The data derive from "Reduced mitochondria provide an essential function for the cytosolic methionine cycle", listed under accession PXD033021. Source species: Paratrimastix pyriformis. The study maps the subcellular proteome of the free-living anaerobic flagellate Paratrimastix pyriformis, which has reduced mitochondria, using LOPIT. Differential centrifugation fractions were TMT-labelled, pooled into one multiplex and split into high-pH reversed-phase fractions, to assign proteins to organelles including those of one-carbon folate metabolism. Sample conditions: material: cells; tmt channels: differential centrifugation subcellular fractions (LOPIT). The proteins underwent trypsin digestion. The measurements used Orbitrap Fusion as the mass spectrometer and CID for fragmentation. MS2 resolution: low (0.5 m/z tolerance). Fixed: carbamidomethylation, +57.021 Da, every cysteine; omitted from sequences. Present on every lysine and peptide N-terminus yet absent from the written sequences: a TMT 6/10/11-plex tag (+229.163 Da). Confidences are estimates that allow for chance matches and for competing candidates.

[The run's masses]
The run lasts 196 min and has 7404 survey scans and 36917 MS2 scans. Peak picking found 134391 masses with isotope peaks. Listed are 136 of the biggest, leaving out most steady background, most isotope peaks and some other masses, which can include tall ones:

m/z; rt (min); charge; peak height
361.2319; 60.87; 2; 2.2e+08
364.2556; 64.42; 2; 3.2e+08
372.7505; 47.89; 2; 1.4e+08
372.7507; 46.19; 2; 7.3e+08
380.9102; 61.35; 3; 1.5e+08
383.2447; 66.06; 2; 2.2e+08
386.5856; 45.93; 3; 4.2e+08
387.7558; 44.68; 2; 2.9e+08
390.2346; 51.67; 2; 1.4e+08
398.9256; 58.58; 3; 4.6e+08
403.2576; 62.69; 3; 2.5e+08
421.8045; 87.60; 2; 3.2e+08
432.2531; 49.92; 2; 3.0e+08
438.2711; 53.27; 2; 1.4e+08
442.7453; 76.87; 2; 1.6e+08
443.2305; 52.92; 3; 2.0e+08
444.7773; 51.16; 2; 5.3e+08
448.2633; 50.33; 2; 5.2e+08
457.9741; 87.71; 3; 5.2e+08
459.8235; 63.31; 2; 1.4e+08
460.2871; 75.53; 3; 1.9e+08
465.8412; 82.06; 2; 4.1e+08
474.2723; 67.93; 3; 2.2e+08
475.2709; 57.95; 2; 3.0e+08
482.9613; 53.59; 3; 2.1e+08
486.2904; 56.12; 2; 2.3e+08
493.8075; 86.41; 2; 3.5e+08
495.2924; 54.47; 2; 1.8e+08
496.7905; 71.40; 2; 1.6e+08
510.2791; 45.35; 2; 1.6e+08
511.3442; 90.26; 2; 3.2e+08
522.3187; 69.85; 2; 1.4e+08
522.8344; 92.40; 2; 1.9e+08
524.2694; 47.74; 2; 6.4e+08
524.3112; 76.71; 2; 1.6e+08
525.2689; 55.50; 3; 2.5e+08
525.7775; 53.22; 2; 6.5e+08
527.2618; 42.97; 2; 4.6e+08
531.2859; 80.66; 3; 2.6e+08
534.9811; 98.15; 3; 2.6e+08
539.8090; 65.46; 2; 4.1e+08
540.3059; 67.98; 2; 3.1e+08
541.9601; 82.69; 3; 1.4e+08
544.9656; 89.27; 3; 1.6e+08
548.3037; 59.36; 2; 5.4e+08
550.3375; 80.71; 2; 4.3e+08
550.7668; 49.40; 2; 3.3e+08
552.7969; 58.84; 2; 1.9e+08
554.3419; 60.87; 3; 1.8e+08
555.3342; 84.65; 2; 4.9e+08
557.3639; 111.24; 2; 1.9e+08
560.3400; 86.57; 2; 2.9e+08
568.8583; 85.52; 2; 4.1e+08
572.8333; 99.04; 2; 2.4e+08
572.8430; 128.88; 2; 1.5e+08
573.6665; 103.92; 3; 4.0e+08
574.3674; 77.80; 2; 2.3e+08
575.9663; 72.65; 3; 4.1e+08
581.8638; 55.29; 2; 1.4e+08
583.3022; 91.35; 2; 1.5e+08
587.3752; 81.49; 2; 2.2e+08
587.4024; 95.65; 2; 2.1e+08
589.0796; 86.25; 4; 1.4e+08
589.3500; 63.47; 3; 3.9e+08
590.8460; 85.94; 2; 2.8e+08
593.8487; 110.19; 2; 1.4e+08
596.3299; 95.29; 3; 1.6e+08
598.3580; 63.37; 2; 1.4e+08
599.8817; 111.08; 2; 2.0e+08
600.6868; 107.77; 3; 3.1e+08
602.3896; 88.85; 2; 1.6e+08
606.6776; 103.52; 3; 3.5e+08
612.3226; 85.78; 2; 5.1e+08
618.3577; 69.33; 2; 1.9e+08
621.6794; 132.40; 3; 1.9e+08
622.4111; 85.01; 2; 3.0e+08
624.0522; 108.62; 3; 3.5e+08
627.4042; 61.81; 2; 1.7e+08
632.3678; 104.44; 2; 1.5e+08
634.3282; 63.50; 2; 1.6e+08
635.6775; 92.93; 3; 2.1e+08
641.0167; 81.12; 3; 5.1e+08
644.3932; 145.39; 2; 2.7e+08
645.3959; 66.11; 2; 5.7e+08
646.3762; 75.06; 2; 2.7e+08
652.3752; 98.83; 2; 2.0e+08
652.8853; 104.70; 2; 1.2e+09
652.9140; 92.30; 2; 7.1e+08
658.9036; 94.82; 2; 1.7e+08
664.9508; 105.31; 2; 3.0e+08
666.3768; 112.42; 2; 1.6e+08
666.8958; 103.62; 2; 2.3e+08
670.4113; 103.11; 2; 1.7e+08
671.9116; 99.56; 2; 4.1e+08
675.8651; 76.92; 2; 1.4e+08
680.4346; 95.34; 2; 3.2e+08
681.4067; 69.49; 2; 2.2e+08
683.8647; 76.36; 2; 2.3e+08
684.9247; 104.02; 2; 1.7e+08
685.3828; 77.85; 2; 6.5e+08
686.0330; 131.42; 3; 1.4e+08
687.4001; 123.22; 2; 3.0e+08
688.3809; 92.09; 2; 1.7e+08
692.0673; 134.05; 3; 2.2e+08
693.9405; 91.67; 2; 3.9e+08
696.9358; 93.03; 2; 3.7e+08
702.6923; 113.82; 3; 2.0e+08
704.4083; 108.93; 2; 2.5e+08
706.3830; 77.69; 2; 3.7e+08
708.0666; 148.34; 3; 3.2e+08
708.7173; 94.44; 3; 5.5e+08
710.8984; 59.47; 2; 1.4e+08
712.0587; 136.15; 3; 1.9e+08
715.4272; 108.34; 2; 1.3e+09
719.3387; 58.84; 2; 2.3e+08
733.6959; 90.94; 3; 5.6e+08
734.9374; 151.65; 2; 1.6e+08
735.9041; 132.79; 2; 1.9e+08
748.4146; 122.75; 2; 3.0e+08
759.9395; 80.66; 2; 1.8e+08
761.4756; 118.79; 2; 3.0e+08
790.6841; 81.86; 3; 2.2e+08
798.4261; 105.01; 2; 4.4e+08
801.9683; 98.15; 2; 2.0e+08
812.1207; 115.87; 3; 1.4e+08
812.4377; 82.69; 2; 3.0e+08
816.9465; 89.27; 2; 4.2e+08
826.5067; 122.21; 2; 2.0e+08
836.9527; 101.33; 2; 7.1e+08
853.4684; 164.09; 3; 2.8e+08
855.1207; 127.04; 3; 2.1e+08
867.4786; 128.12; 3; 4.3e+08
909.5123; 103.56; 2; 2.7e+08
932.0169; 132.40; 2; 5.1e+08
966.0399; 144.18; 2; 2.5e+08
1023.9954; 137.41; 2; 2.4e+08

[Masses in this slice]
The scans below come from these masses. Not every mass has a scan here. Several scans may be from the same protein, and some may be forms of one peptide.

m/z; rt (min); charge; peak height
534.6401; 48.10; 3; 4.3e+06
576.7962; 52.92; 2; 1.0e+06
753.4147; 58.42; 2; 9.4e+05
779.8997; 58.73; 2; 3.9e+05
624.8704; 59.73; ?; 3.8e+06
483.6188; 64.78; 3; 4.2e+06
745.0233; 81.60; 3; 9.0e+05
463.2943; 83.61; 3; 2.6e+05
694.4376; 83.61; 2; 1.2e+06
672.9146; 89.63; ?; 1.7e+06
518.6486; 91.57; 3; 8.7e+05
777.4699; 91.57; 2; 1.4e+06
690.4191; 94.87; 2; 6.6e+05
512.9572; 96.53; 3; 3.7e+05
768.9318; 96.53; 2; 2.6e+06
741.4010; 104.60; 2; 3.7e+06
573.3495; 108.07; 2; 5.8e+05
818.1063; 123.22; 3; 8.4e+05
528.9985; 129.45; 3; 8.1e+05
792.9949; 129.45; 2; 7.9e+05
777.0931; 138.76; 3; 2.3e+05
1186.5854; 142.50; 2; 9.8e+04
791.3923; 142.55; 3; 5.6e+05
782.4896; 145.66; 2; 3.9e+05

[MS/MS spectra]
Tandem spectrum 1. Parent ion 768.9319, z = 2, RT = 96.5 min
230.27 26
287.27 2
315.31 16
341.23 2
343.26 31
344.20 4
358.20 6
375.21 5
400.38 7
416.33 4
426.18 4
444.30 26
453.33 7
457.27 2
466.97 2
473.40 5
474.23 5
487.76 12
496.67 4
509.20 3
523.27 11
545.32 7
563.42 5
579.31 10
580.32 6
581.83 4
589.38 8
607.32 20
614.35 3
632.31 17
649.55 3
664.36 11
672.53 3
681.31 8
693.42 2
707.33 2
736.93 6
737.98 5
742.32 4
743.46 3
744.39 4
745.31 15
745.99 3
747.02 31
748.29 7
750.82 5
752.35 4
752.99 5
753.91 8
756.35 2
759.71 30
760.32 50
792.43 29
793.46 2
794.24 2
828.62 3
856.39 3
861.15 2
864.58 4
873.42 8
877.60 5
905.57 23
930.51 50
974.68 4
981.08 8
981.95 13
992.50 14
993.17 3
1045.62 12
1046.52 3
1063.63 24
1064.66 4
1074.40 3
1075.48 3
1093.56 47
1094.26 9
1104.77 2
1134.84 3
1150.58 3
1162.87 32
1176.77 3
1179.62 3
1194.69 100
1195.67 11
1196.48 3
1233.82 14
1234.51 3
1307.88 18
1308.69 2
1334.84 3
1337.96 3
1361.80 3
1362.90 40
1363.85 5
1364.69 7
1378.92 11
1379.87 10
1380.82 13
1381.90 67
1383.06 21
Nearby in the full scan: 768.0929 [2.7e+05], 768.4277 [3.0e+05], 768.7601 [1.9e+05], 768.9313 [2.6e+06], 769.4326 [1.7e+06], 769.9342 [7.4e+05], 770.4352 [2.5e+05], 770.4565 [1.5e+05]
Ranked matches:
- LTYGQLSAVAER, probability 0.99
Explained peaks:
mz,ion
315.31,a1
343.26,b1
358.20,y3-NH3
375.21,y3
416.33,a2
444.30,b2
474.23,y4
545.32,y5
579.31,a3
589.38,b3-H2O
607.32,b3
614.35,y6-H2O
632.31,y6
664.36,b4
745.31,y7
760.32,p-H2O 2+
792.43,b5
793.46,b5 isotope
873.42,y8
905.57,b6
930.51,y9
992.50,b7
1045.62,b8-H2O
1063.63,b8
1064.66,b8 isotope
1093.56,y10
1194.69,y11
1195.67,y11 isotope
1233.82,b10
1362.90,b11
1363.85,b11 isotope

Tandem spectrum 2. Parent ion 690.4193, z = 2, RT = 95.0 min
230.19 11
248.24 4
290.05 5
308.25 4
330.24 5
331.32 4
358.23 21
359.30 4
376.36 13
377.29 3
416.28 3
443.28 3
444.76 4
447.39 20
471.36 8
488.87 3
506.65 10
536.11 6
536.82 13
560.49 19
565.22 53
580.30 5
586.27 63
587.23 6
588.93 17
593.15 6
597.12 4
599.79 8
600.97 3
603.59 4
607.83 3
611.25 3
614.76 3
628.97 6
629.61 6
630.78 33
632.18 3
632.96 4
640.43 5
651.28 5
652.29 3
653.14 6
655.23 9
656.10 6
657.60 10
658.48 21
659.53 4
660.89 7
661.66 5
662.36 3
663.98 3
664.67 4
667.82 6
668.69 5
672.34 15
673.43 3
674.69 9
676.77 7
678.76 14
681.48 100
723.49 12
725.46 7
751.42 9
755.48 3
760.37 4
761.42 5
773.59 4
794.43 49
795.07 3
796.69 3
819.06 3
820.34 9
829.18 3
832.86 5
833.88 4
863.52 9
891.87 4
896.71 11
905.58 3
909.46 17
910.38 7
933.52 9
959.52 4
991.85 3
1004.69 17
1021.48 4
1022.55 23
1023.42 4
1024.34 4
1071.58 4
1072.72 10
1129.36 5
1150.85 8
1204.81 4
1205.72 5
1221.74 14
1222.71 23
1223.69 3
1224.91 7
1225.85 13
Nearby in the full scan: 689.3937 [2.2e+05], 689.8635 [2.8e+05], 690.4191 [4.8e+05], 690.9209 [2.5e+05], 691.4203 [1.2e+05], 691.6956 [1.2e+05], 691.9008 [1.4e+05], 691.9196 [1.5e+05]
Ranked matches:
- QIDAYLAK, probability 0.99
Explained peaks:
mz,ion
330.24,a1
358.23,b1
376.36,y1
377.29,y1 isotope
443.28,a2
447.39,y2
471.36,b2
560.49,y3
586.27,b3
587.23,b3 isotope
640.43,b4-NH3
657.60,b4
681.48,p-H2O 2+
723.49,y4
794.43,y5
820.34,b5
909.46,y6
910.38,y6 isotope
933.52,b6
1004.69,b7 or y7-H2O
1022.55,y7
1023.42,y7 isotope

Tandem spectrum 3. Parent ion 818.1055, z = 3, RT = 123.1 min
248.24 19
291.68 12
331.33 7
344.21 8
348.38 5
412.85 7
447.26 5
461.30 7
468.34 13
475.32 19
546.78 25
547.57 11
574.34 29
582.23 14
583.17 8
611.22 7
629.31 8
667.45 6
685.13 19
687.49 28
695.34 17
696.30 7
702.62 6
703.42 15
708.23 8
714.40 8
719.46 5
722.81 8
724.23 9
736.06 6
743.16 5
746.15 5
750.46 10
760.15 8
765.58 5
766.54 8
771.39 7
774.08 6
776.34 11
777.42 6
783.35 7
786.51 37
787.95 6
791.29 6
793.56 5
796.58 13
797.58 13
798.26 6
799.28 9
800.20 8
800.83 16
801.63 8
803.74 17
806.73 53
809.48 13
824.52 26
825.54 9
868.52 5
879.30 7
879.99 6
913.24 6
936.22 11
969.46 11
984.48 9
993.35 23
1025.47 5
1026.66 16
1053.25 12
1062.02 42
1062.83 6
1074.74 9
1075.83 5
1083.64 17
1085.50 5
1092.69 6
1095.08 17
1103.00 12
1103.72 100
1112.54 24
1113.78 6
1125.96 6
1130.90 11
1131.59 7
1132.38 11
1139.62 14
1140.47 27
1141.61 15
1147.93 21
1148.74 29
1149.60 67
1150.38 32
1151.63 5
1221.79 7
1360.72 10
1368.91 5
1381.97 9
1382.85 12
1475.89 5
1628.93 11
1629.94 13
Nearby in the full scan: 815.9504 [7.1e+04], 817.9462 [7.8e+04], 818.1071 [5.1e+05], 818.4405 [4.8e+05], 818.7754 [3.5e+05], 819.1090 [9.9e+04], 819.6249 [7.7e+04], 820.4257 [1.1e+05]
Ranked matches: unidentified

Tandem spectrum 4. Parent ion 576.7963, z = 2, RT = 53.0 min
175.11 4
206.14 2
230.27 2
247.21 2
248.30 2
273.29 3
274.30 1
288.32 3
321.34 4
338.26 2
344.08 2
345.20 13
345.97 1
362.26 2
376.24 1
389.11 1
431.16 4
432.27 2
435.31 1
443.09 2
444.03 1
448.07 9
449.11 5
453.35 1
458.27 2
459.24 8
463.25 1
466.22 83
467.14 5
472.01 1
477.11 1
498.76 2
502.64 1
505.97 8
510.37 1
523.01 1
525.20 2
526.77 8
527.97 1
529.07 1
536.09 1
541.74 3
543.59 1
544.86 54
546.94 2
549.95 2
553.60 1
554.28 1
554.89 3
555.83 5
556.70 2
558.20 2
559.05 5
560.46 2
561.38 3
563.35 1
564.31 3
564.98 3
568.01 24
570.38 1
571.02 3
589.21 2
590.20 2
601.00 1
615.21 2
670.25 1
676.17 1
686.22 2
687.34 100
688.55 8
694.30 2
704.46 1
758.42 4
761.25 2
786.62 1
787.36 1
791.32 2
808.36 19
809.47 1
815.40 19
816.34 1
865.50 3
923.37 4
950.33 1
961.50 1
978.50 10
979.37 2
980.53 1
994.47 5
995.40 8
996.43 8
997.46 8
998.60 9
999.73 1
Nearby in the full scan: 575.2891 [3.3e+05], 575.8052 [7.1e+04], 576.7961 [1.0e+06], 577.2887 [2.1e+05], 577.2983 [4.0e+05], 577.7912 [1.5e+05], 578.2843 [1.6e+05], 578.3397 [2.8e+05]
Ranked matches:
- DNIDQYR, probability 0.98
Explained peaks:
mz,ion
175.11,y1
345.20,b1
431.16,a2
448.07,y3-H2O
459.24,b2
466.22,y3
467.14,y3 isotope
564.31,y4-NH3
568.01,p-H2O 2+
687.34,b4
694.30,y5
808.36,y6
809.47,y6 isotope
815.40,b5
816.34,b5 isotope
978.50,b6
979.37,b6 isotope

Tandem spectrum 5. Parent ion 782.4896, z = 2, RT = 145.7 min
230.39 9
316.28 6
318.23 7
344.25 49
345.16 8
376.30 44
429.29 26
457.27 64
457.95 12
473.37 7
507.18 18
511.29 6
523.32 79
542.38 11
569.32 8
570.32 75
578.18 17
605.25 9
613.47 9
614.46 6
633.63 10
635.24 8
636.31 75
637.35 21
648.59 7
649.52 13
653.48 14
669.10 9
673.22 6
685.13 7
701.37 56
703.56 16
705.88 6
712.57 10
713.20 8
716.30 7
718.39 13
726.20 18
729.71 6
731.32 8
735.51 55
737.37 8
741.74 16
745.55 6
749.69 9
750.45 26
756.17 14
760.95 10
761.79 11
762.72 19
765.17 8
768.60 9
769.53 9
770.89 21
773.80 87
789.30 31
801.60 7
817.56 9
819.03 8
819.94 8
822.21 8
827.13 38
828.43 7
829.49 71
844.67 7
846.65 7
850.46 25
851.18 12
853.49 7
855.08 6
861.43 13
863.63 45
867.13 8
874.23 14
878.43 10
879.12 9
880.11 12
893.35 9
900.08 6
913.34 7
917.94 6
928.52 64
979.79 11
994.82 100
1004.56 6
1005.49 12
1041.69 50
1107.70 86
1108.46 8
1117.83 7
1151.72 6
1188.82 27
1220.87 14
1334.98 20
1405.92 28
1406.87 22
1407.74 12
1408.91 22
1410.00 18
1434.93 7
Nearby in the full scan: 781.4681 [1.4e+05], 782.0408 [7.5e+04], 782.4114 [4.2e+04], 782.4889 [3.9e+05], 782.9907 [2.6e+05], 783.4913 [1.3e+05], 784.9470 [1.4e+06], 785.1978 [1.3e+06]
Ranked matches:
- NIIMQVIFK, probability 0.99
Explained peaks:
mz,ion
316.28,a1
344.25,b1
376.30,y1
429.29,a2
457.27,b2
523.32,y2
542.38,a3
570.32,b3
636.31,y3
637.35,y3 isotope
701.37,b4
735.51,y4
773.80,p-H2O 2+
829.49,b5
846.65,y5-NH3
863.63,y5
928.52,b6
1041.69,b7
1107.70,y7
1188.82,b8
1220.87,y8

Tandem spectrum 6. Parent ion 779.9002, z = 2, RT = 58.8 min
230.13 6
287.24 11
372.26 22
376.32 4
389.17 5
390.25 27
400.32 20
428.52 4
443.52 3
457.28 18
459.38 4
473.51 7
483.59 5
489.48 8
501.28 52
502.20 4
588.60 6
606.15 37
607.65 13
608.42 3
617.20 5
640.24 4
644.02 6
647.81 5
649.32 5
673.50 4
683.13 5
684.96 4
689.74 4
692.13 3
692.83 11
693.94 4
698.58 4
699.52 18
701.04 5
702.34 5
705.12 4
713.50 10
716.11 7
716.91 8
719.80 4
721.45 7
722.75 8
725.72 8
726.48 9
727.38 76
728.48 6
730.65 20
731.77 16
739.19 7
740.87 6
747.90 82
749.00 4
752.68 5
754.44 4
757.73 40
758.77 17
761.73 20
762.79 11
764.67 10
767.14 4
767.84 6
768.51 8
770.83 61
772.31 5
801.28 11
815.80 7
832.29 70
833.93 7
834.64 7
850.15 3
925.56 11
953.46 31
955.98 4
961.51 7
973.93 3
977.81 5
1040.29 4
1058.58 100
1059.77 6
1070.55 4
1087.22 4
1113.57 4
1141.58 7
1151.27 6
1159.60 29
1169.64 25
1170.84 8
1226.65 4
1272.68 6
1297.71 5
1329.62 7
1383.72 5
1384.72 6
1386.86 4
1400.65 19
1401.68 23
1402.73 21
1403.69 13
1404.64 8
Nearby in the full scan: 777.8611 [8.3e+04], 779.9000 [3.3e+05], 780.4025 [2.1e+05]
Ranked matches:
- GLTPEPESEGASR, probability 0.99
Explained peaks:
mz,ion
287.24,b1
372.26,a2
390.25,y4
400.32,b2
501.28,b3
606.15,y6
699.52,a5
727.38,b5
728.48,b5 isotope
770.83,p-H2O 2+
832.29,y8
925.56,a7
953.46,b7
961.51,y9
1058.58,y10
1059.77,y10 isotope
1159.60,y11
1169.64,b9
1170.84,b9 isotope
1226.65,b10
1272.68,y12
1297.71,b11
1384.72,b12

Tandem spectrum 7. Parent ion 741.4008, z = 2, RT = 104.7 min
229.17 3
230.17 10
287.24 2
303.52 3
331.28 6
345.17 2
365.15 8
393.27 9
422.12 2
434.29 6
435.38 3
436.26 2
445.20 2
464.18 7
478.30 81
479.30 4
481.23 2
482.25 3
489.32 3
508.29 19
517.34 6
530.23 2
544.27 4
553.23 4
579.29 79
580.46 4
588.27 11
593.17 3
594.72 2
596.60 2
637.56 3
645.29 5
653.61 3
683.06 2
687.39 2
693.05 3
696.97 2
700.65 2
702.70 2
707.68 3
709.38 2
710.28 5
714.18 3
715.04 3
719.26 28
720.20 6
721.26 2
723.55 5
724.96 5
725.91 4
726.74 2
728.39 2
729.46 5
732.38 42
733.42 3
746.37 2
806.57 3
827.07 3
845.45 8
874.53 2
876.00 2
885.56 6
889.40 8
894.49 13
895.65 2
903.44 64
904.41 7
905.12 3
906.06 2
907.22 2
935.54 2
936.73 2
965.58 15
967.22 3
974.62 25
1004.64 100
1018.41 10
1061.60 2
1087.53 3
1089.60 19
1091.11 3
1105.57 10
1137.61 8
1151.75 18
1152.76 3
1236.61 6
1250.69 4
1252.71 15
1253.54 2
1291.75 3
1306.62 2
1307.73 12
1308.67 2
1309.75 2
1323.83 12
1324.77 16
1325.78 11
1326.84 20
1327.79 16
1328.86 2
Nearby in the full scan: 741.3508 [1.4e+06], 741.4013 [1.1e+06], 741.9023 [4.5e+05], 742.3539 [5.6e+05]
Ranked matches:
- TWAGTVEYLGR, probability 0.99
Explained peaks:
mz,ion
331.28,b1
345.17,y3
489.32,a2
508.29,y4
517.34,b2
588.27,b3
728.39,b5-H2O
732.38,p-H2O 2+
746.37,b5
845.45,b6
894.49,y8
895.65,y8 isotope
965.58,y9
974.62,b7
1137.61,b8
1151.75,y10
1152.76,y10 isotope
1250.69,b9
1307.73,b10
1308.67,b10 isotope

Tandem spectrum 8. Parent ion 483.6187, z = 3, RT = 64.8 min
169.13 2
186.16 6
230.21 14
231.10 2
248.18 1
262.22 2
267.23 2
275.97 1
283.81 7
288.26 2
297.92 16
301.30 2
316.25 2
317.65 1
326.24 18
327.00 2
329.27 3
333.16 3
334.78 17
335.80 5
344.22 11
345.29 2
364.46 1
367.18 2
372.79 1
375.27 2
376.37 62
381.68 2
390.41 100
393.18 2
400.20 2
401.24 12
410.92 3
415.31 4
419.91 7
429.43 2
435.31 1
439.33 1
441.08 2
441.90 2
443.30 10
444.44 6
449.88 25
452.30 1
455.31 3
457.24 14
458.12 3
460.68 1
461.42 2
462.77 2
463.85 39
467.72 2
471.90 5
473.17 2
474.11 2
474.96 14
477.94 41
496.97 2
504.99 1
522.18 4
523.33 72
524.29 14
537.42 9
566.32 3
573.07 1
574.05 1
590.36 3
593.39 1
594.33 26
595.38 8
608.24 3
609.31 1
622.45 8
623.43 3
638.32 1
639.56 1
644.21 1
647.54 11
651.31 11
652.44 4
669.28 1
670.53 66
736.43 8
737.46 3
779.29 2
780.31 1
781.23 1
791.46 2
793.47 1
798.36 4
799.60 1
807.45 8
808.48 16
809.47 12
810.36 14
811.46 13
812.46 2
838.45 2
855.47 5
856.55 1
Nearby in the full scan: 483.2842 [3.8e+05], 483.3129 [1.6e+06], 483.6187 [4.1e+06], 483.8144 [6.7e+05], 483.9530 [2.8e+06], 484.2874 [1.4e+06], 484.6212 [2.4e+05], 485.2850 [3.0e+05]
Ranked matches:
- VNPMLAAM[Oxidation]K, probability 0.50
Explained peaks:
mz,ion
297.92,y3 2+
329.27,b1
376.37,y1
415.31,a2
443.30,b2
463.85,b7 2+
477.94,p-H2O 3+
523.33,y2
524.29,y2 isotope
537.42,b8 2+
594.33,y3
595.38,y3 isotope
855.47,b6
856.55,b6 isotope

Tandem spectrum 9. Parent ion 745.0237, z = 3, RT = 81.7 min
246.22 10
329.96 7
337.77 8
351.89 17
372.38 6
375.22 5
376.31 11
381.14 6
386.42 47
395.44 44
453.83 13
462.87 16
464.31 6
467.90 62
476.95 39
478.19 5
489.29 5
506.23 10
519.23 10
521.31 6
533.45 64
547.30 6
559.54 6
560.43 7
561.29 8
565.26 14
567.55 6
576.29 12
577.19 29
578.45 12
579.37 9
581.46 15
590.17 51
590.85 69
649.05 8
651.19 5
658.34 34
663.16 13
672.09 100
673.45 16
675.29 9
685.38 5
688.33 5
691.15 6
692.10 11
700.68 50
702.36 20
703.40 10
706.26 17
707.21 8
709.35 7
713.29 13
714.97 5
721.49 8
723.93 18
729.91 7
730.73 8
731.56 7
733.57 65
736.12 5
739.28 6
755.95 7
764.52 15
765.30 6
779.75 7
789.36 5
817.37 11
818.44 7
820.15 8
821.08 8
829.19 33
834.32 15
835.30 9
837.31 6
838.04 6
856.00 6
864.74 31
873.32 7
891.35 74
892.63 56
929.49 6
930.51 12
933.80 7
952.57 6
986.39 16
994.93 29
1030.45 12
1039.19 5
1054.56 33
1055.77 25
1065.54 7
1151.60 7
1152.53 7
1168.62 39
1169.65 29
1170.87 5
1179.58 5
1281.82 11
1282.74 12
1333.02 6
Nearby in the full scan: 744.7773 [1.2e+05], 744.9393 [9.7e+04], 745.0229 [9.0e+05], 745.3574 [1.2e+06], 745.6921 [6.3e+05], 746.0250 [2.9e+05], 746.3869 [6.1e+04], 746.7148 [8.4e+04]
Ranked matches:
- AYTHSYLNYGQEAMEAR, probability 0.99
Explained peaks:
mz,ion
246.22,y2
351.89,b4 2+
375.22,y3
395.44,b5 2+
464.31,b2
476.95,b6 2+
506.23,y4
533.45,b7 2+
547.30,b3-H2O
565.26,b3
577.19,y5
581.46,b8-H2O 2+
590.17,b8 2+
672.09,b9 2+
688.33,y6-H2O
700.68,b10 2+
702.36,b4
703.40,b4 isotope
706.26,y6
707.21,y6 isotope
764.52,b11 2+
789.36,b5
817.37,y7-NH3
818.44,y7-NH3 isotope
829.19,b12 2+
834.32,y7
835.30,y7 isotope
864.74,b13 2+
873.32,y8-H2O
891.35,y8
952.57,b6
994.93,b15 2+
1030.45,b16 2+
1054.56,y9
1065.54,b7
1168.62,y10
1169.65,y10 isotope
1179.58,b8

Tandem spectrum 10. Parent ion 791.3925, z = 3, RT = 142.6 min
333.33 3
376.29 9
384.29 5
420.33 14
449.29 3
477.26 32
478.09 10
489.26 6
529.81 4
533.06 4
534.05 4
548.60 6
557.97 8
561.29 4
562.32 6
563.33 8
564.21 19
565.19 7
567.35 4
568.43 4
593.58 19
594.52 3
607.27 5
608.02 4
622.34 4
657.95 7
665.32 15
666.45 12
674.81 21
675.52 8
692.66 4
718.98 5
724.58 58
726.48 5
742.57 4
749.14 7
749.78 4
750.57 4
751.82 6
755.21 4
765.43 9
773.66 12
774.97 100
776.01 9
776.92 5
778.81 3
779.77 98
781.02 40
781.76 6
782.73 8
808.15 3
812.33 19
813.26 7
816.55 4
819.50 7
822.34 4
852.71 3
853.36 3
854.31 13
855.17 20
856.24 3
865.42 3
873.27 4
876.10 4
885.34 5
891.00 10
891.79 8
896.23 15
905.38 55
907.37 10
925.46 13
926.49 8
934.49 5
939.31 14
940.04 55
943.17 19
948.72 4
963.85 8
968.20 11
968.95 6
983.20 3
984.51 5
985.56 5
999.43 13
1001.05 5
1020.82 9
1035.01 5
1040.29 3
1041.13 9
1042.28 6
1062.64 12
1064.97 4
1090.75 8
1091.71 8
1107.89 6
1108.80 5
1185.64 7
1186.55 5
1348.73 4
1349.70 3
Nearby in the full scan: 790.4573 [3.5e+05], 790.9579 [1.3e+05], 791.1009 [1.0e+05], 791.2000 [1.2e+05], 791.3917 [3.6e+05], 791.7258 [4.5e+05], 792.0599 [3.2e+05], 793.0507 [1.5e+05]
Ranked matches:
- YGYGEDSLAYVIFTSGSTGR, probability 0.90
Explained peaks:
mz,ion
420.33,y4
477.26,y5
478.09,y5 isotope
564.21,y6
565.19,y6 isotope
665.32,y7
674.81,b10 2+
724.58,b11 2+
812.33,y8
813.26,y8 isotope
854.31,b13 2+
905.38,b14 2+
907.37,y9-H2O
925.46,y9
926.49,y9 isotope
968.20,b16-H2O 2+
1020.82,b17 2+
1185.64,b9
1186.55,b9 isotope
1348.73,b10
1349.70,b10 isotope

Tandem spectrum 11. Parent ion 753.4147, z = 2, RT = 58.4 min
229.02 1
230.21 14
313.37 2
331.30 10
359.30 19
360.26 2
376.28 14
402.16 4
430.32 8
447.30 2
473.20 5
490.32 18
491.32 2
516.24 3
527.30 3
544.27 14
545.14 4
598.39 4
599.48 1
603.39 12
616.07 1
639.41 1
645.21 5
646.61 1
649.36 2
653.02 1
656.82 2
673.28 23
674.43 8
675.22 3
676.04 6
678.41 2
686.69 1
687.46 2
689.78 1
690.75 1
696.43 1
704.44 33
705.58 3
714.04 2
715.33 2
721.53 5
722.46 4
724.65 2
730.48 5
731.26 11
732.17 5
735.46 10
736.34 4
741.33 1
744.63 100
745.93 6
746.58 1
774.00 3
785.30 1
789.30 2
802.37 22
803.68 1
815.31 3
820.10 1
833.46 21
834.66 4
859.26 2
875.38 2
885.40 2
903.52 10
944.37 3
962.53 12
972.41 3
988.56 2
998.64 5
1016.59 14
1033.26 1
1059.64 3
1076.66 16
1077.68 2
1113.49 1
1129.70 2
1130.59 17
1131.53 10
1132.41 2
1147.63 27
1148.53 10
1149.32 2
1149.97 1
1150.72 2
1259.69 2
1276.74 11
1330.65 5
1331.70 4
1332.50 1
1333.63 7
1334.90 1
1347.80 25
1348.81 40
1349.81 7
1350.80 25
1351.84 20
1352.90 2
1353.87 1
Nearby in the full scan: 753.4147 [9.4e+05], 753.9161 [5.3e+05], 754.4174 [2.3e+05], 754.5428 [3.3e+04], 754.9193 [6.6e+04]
Ranked matches:
- EANEETLNK, probability 0.99
Explained peaks:
mz,ion
331.30,a1
359.30,b1 or y1-NH3
376.28,y1
430.32,b2
490.32,y2
491.32,y2 isotope
516.24,a3
527.30,b3-NH3
544.27,b3
545.14,b3 isotope
603.39,y3
673.28,b4
674.43,b4 isotope
704.44,y4
705.58,y4 isotope
744.63,p-H2O 2+
802.37,b5
833.46,y5
834.66,y5 isotope
885.40,b6-H2O
903.52,b6
962.53,y6
988.56,a7
998.64,b7-H2O
1016.59,b7
1059.64,y7-NH3
1076.66,y7
1077.68,y7 isotope
1130.59,b8
1131.53,b8 isotope
1147.63,y8
1148.53,y8 isotope

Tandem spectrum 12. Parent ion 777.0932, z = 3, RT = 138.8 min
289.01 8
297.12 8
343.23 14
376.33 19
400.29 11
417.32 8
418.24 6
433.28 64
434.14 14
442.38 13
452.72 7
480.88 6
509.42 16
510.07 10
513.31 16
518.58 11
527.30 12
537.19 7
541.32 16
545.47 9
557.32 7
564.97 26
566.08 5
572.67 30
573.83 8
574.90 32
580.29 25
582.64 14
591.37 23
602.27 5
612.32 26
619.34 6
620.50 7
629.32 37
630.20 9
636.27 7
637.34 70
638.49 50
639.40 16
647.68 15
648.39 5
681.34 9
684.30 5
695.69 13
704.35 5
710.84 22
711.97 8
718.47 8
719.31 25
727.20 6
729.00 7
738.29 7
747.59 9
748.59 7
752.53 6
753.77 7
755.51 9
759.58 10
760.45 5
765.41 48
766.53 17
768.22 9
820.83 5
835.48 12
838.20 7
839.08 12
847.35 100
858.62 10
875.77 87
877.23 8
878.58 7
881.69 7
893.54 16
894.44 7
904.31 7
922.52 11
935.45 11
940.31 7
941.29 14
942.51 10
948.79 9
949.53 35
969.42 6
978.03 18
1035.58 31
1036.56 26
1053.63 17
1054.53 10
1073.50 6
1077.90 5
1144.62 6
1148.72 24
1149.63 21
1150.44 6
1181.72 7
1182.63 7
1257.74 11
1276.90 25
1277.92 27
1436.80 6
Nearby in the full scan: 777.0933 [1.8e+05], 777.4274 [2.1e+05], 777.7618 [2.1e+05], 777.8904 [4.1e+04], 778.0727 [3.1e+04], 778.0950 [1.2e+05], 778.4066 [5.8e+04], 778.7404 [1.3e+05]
Ranked matches:
- LTLDYSLLQCQQGFGK, probability 0.99
Explained peaks:
mz,ion
343.23,b1
376.33,y1
433.28,y2
434.14,y2 isotope
527.30,y7 2+
557.32,b3
574.90,b8 2+
580.29,y3
591.37,y8 2+
619.34,y4-H2O
637.34,y4
704.35,y10 2+
719.31,b10 2+
765.41,y5
766.53,y5 isotope
835.48,b5
847.35,b12 2+
875.77,b13 2+
893.54,y6
894.44,y6 isotope
922.52,b6
1035.58,b7
1053.63,y7
1054.53,y7 isotope
1148.72,b8
1149.63,b8 isotope
1181.72,y8
1276.90,b9
1436.80,b10

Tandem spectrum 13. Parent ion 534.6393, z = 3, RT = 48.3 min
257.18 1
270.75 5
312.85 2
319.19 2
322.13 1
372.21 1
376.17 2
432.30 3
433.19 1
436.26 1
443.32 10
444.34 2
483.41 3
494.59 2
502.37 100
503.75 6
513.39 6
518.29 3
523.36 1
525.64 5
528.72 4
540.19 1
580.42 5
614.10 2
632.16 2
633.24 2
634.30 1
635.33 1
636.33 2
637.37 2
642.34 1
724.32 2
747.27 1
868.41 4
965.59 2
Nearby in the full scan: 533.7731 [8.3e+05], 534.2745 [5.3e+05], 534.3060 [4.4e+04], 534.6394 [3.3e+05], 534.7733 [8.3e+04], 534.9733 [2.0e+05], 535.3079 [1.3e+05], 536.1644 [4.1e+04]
Ranked matches:
- AAAPPPPEEHK, probability 0.99
Explained peaks:
mz,ion
270.75,b4 2+
319.19,b5 2+
376.17,y1
443.32,b3
444.34,b3 isotope
483.41,y6 2+
513.39,y2
528.72,p-H2O 3+
580.42,y8 2+
614.10,b10 2+
868.41,y5

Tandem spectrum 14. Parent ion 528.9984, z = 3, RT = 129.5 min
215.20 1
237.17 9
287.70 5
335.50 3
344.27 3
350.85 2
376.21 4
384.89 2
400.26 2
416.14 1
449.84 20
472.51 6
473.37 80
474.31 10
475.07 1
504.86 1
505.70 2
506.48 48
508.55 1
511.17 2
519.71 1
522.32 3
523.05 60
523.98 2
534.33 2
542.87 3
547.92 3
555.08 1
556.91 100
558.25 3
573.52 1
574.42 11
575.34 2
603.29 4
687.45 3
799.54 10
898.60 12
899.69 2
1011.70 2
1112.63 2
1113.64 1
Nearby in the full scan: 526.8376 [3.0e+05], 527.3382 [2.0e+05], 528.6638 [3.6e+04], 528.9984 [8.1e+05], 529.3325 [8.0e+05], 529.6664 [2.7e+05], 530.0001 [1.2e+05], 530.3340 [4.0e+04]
Ranked matches:
- MELPVVLTPK, probability 0.99
Explained peaks:
mz,ion
237.17,y2 2+
287.70,y3 2+
344.27,y4 2+
350.85,b4 2+
376.21,y1
384.89,y5-H2O 2+
449.84,b6 2+
473.37,y2
474.31,y2 isotope
506.48,b7 2+
523.05,p-H2O 3+
547.92,b8-H2O 2+
556.91,b8 2+
574.42,y3
603.29,b3
687.45,y4
799.54,b5
898.60,b6
899.69,b6 isotope
1011.70,b7

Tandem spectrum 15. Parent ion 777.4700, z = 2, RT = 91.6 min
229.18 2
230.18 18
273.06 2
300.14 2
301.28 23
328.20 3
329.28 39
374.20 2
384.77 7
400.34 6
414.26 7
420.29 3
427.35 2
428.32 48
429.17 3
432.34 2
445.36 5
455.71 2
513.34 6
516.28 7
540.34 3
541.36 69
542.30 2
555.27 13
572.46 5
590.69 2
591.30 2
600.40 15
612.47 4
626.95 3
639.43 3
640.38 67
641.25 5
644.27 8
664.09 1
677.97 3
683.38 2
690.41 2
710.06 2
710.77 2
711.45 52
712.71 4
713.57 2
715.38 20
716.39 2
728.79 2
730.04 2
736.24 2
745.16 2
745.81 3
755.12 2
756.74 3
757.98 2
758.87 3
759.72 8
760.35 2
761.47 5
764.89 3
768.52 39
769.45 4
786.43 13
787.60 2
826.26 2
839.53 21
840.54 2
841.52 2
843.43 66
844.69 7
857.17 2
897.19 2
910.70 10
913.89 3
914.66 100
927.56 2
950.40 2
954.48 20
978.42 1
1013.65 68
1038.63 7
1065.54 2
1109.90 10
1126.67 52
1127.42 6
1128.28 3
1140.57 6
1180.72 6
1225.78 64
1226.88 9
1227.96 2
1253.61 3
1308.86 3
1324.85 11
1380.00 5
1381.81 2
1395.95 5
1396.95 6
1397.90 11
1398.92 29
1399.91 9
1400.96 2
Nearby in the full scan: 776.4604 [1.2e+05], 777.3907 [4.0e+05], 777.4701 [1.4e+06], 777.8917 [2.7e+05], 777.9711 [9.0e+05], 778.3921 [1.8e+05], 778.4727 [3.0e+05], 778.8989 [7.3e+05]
Ranked matches:
- VVLVAGAAQAAQAR, probability 0.99
Explained peaks:
mz,ion
229.18,y2-NH3
301.28,a1
329.28,b1
374.20,y3
400.34,a2
427.35,y4-H2O
428.32,b2
429.17,b2 isotope
445.36,y4
513.34,a3
516.28,y5
541.36,b3
542.30,b3 isotope
612.47,a4
640.38,b4
641.25,b4 isotope
644.27,y6
711.45,b5
715.38,y7
716.39,y7 isotope
786.43,y8
787.60,y8 isotope
839.53,b7
840.54,b7 isotope
843.43,y9
910.70,b8
914.66,y10
1013.65,y11
1038.63,b9
1109.90,b10
1126.67,y12
1180.72,b11
1225.78,y13
1226.88,y13 isotope
1308.86,b12

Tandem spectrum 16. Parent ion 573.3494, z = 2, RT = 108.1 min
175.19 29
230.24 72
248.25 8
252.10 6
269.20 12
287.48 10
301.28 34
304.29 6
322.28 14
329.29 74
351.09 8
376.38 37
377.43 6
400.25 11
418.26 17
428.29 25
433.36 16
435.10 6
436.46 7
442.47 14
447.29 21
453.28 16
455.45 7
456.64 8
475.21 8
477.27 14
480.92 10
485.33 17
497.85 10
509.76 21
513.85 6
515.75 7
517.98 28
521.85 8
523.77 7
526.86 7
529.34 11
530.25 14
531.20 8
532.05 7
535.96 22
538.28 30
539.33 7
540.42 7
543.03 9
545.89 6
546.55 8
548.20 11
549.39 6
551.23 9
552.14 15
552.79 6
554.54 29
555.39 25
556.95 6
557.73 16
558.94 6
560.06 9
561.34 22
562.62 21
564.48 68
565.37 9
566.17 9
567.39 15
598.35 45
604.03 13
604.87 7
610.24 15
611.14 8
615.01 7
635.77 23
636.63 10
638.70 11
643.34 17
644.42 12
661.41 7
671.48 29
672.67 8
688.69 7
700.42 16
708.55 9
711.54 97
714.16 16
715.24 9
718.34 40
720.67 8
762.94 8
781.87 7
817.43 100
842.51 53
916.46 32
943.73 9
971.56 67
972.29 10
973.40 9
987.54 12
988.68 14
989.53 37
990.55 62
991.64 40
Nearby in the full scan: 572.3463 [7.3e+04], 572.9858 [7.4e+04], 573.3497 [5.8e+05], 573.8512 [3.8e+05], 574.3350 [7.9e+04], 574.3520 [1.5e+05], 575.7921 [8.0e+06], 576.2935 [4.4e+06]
Ranked matches:
- VVGLLMER, probability 0.98
Explained peaks:
mz,ion
175.19,y1
301.28,a1
304.29,y2
329.29,b1
400.25,a2
428.29,b2
435.10,y3
485.33,b3
530.25,y4-H2O
548.20,y4
564.48,p-H2O 2+
598.35,b4
643.34,y5-H2O
661.41,y5
711.54,b5
718.34,y6
817.43,y7
842.51,b6
971.56,b7

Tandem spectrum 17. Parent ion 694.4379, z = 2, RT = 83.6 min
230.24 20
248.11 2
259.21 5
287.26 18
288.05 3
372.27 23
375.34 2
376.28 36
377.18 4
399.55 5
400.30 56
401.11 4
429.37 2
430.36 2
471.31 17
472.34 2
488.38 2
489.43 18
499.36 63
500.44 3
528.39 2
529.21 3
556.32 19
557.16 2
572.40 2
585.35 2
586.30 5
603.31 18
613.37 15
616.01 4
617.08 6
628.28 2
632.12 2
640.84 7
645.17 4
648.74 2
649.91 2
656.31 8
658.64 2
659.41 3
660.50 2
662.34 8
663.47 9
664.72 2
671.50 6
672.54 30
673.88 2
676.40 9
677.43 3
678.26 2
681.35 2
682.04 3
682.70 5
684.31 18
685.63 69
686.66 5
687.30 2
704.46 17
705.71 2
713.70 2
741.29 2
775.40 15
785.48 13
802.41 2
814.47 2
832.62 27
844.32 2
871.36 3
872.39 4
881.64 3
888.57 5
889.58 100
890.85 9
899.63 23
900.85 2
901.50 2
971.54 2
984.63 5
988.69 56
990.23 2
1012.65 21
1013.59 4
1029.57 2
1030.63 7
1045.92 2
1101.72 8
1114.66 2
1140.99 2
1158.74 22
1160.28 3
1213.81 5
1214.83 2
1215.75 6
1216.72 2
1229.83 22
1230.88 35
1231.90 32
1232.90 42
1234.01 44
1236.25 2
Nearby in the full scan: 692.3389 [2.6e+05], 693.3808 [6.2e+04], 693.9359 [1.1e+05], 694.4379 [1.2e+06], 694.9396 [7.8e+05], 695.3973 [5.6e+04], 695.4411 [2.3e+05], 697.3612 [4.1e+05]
Ranked matches:
- GLVGGATNLK, probability 0.99
Explained peaks:
mz,ion
259.21,a1
287.26,b1
372.27,a2
376.28,y1
377.18,y1 isotope
400.30,b2
401.11,b2 isotope
471.31,a3 or y2-H2O
489.43,y2
499.36,b3
500.44,b3 isotope
528.39,a4
556.32,b4
557.16,b4 isotope
603.31,y3
613.37,b5
684.31,b6
685.63,p-H2O 2+
704.46,y4
775.40,y5
785.48,b7
832.62,y6
881.64,b8-H2O
889.58,y7
899.63,b8
984.63,a9
988.69,y8
1012.65,b9
1013.59,b9 isotope
1101.72,y9

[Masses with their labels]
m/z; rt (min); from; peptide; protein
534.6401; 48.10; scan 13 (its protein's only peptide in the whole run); AAAPPPPEEHK; rRNA metabolism protein (A0ABQ8UPC4) (rests on one peptide)
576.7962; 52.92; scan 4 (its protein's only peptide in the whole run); DNIDQYR; Myb family protein (A0ABQ8UIJ7) (rests on one peptide)
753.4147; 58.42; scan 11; EANEETLNK; DOCK family protein (A0ABQ8UEL1)
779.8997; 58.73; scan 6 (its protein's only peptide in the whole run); GLTPEPESEGASR; BTB domain-containing protein (A0ABQ8UTG3) (rests on one peptide)
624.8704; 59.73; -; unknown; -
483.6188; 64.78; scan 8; VNPMLAAM[Oxidation]K (uncertain); DOCK family protein (A0ABQ8UEL1), if the peptide is right
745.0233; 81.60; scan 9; AYTHSYLNYGQEAMEAR; Nucleoside phosphatase GDA1/CD39 (A0ABQ8UFK8)
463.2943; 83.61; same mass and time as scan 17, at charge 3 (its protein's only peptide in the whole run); GLVGGATNLK; Acylphosphatase-like domain-containing protein (A0ABQ8UPJ6) (rests on one peptide)
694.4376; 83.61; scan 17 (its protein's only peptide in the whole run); GLVGGATNLK; Acylphosphatase-like domain-containing protein (A0ABQ8UPJ6) (rests on one peptide)
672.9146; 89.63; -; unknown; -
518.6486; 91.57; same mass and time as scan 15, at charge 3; VVLVAGAAQAAQAR; Linear gramicidin synthase subunit C (A0ABQ8UQN4)
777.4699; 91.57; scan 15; VVLVAGAAQAAQAR; Linear gramicidin synthase subunit C (A0ABQ8UQN4)
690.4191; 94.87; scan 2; QIDAYLAK; Nucleoside phosphatase GDA1/CD39 (A0ABQ8UFK8)
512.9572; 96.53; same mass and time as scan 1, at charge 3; LTYGQLSAVAER; Linear gramicidin synthase subunit C (A0ABQ8UQN4)
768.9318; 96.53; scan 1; LTYGQLSAVAER; Linear gramicidin synthase subunit C (A0ABQ8UQN4)
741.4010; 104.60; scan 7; TWAGTVEYLGR; Linear gramicidin synthase subunit C (A0ABQ8UQN4)
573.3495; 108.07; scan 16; VVGLLMER; Linear gramicidin synthase subunit C (A0ABQ8UQN4)
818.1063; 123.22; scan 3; unknown; -
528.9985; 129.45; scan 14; MELPVVLTPK; DOCK family protein (A0ABQ8UEL1)
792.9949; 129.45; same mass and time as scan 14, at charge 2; MELPVVLTPK; DOCK family protein (A0ABQ8UEL1)
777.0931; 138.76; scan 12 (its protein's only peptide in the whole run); LTLDYSLLQCQQGFGK; Thymus-specific serine protease (A0ABQ8UP29) (rests on one peptide)
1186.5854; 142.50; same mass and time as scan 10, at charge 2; YGYGEDSLAYVIFTSGSTGR; Linear gramicidin synthase subunit C (A0ABQ8UQN4)
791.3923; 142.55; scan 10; YGYGEDSLAYVIFTSGSTGR; Linear gramicidin synthase subunit C (A0ABQ8UQN4)
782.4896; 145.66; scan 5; NIIMQVIFK; DOCK family protein (A0ABQ8UEL1)

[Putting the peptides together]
- Scans 1, 7, 10, 15 and 16: 5 peptides of Linear gramicidin synthase subunit C (PAPYR_2616, A0ABQ8UQN4). These scans cover residues 693-704, 719-726, 785-798, 842-861 and 1139-1149 of its 11905 residues.
- Scans 2 and 9: 2 peptides of Nucleoside phosphatase GDA1/CD39 (PAPYR_6333, A0ABQ8UFK8). These scans cover residues 210-226 and 342-349 of its 734 residues.
- Scans 5, 11 and 14: 3 peptides of DOCK family protein (PAPYR_8545, A0ABQ8UEL1). These scans cover residues 175-183, 262-271 and 286-294 of its 1023 residues. Scan 8 may belong here too.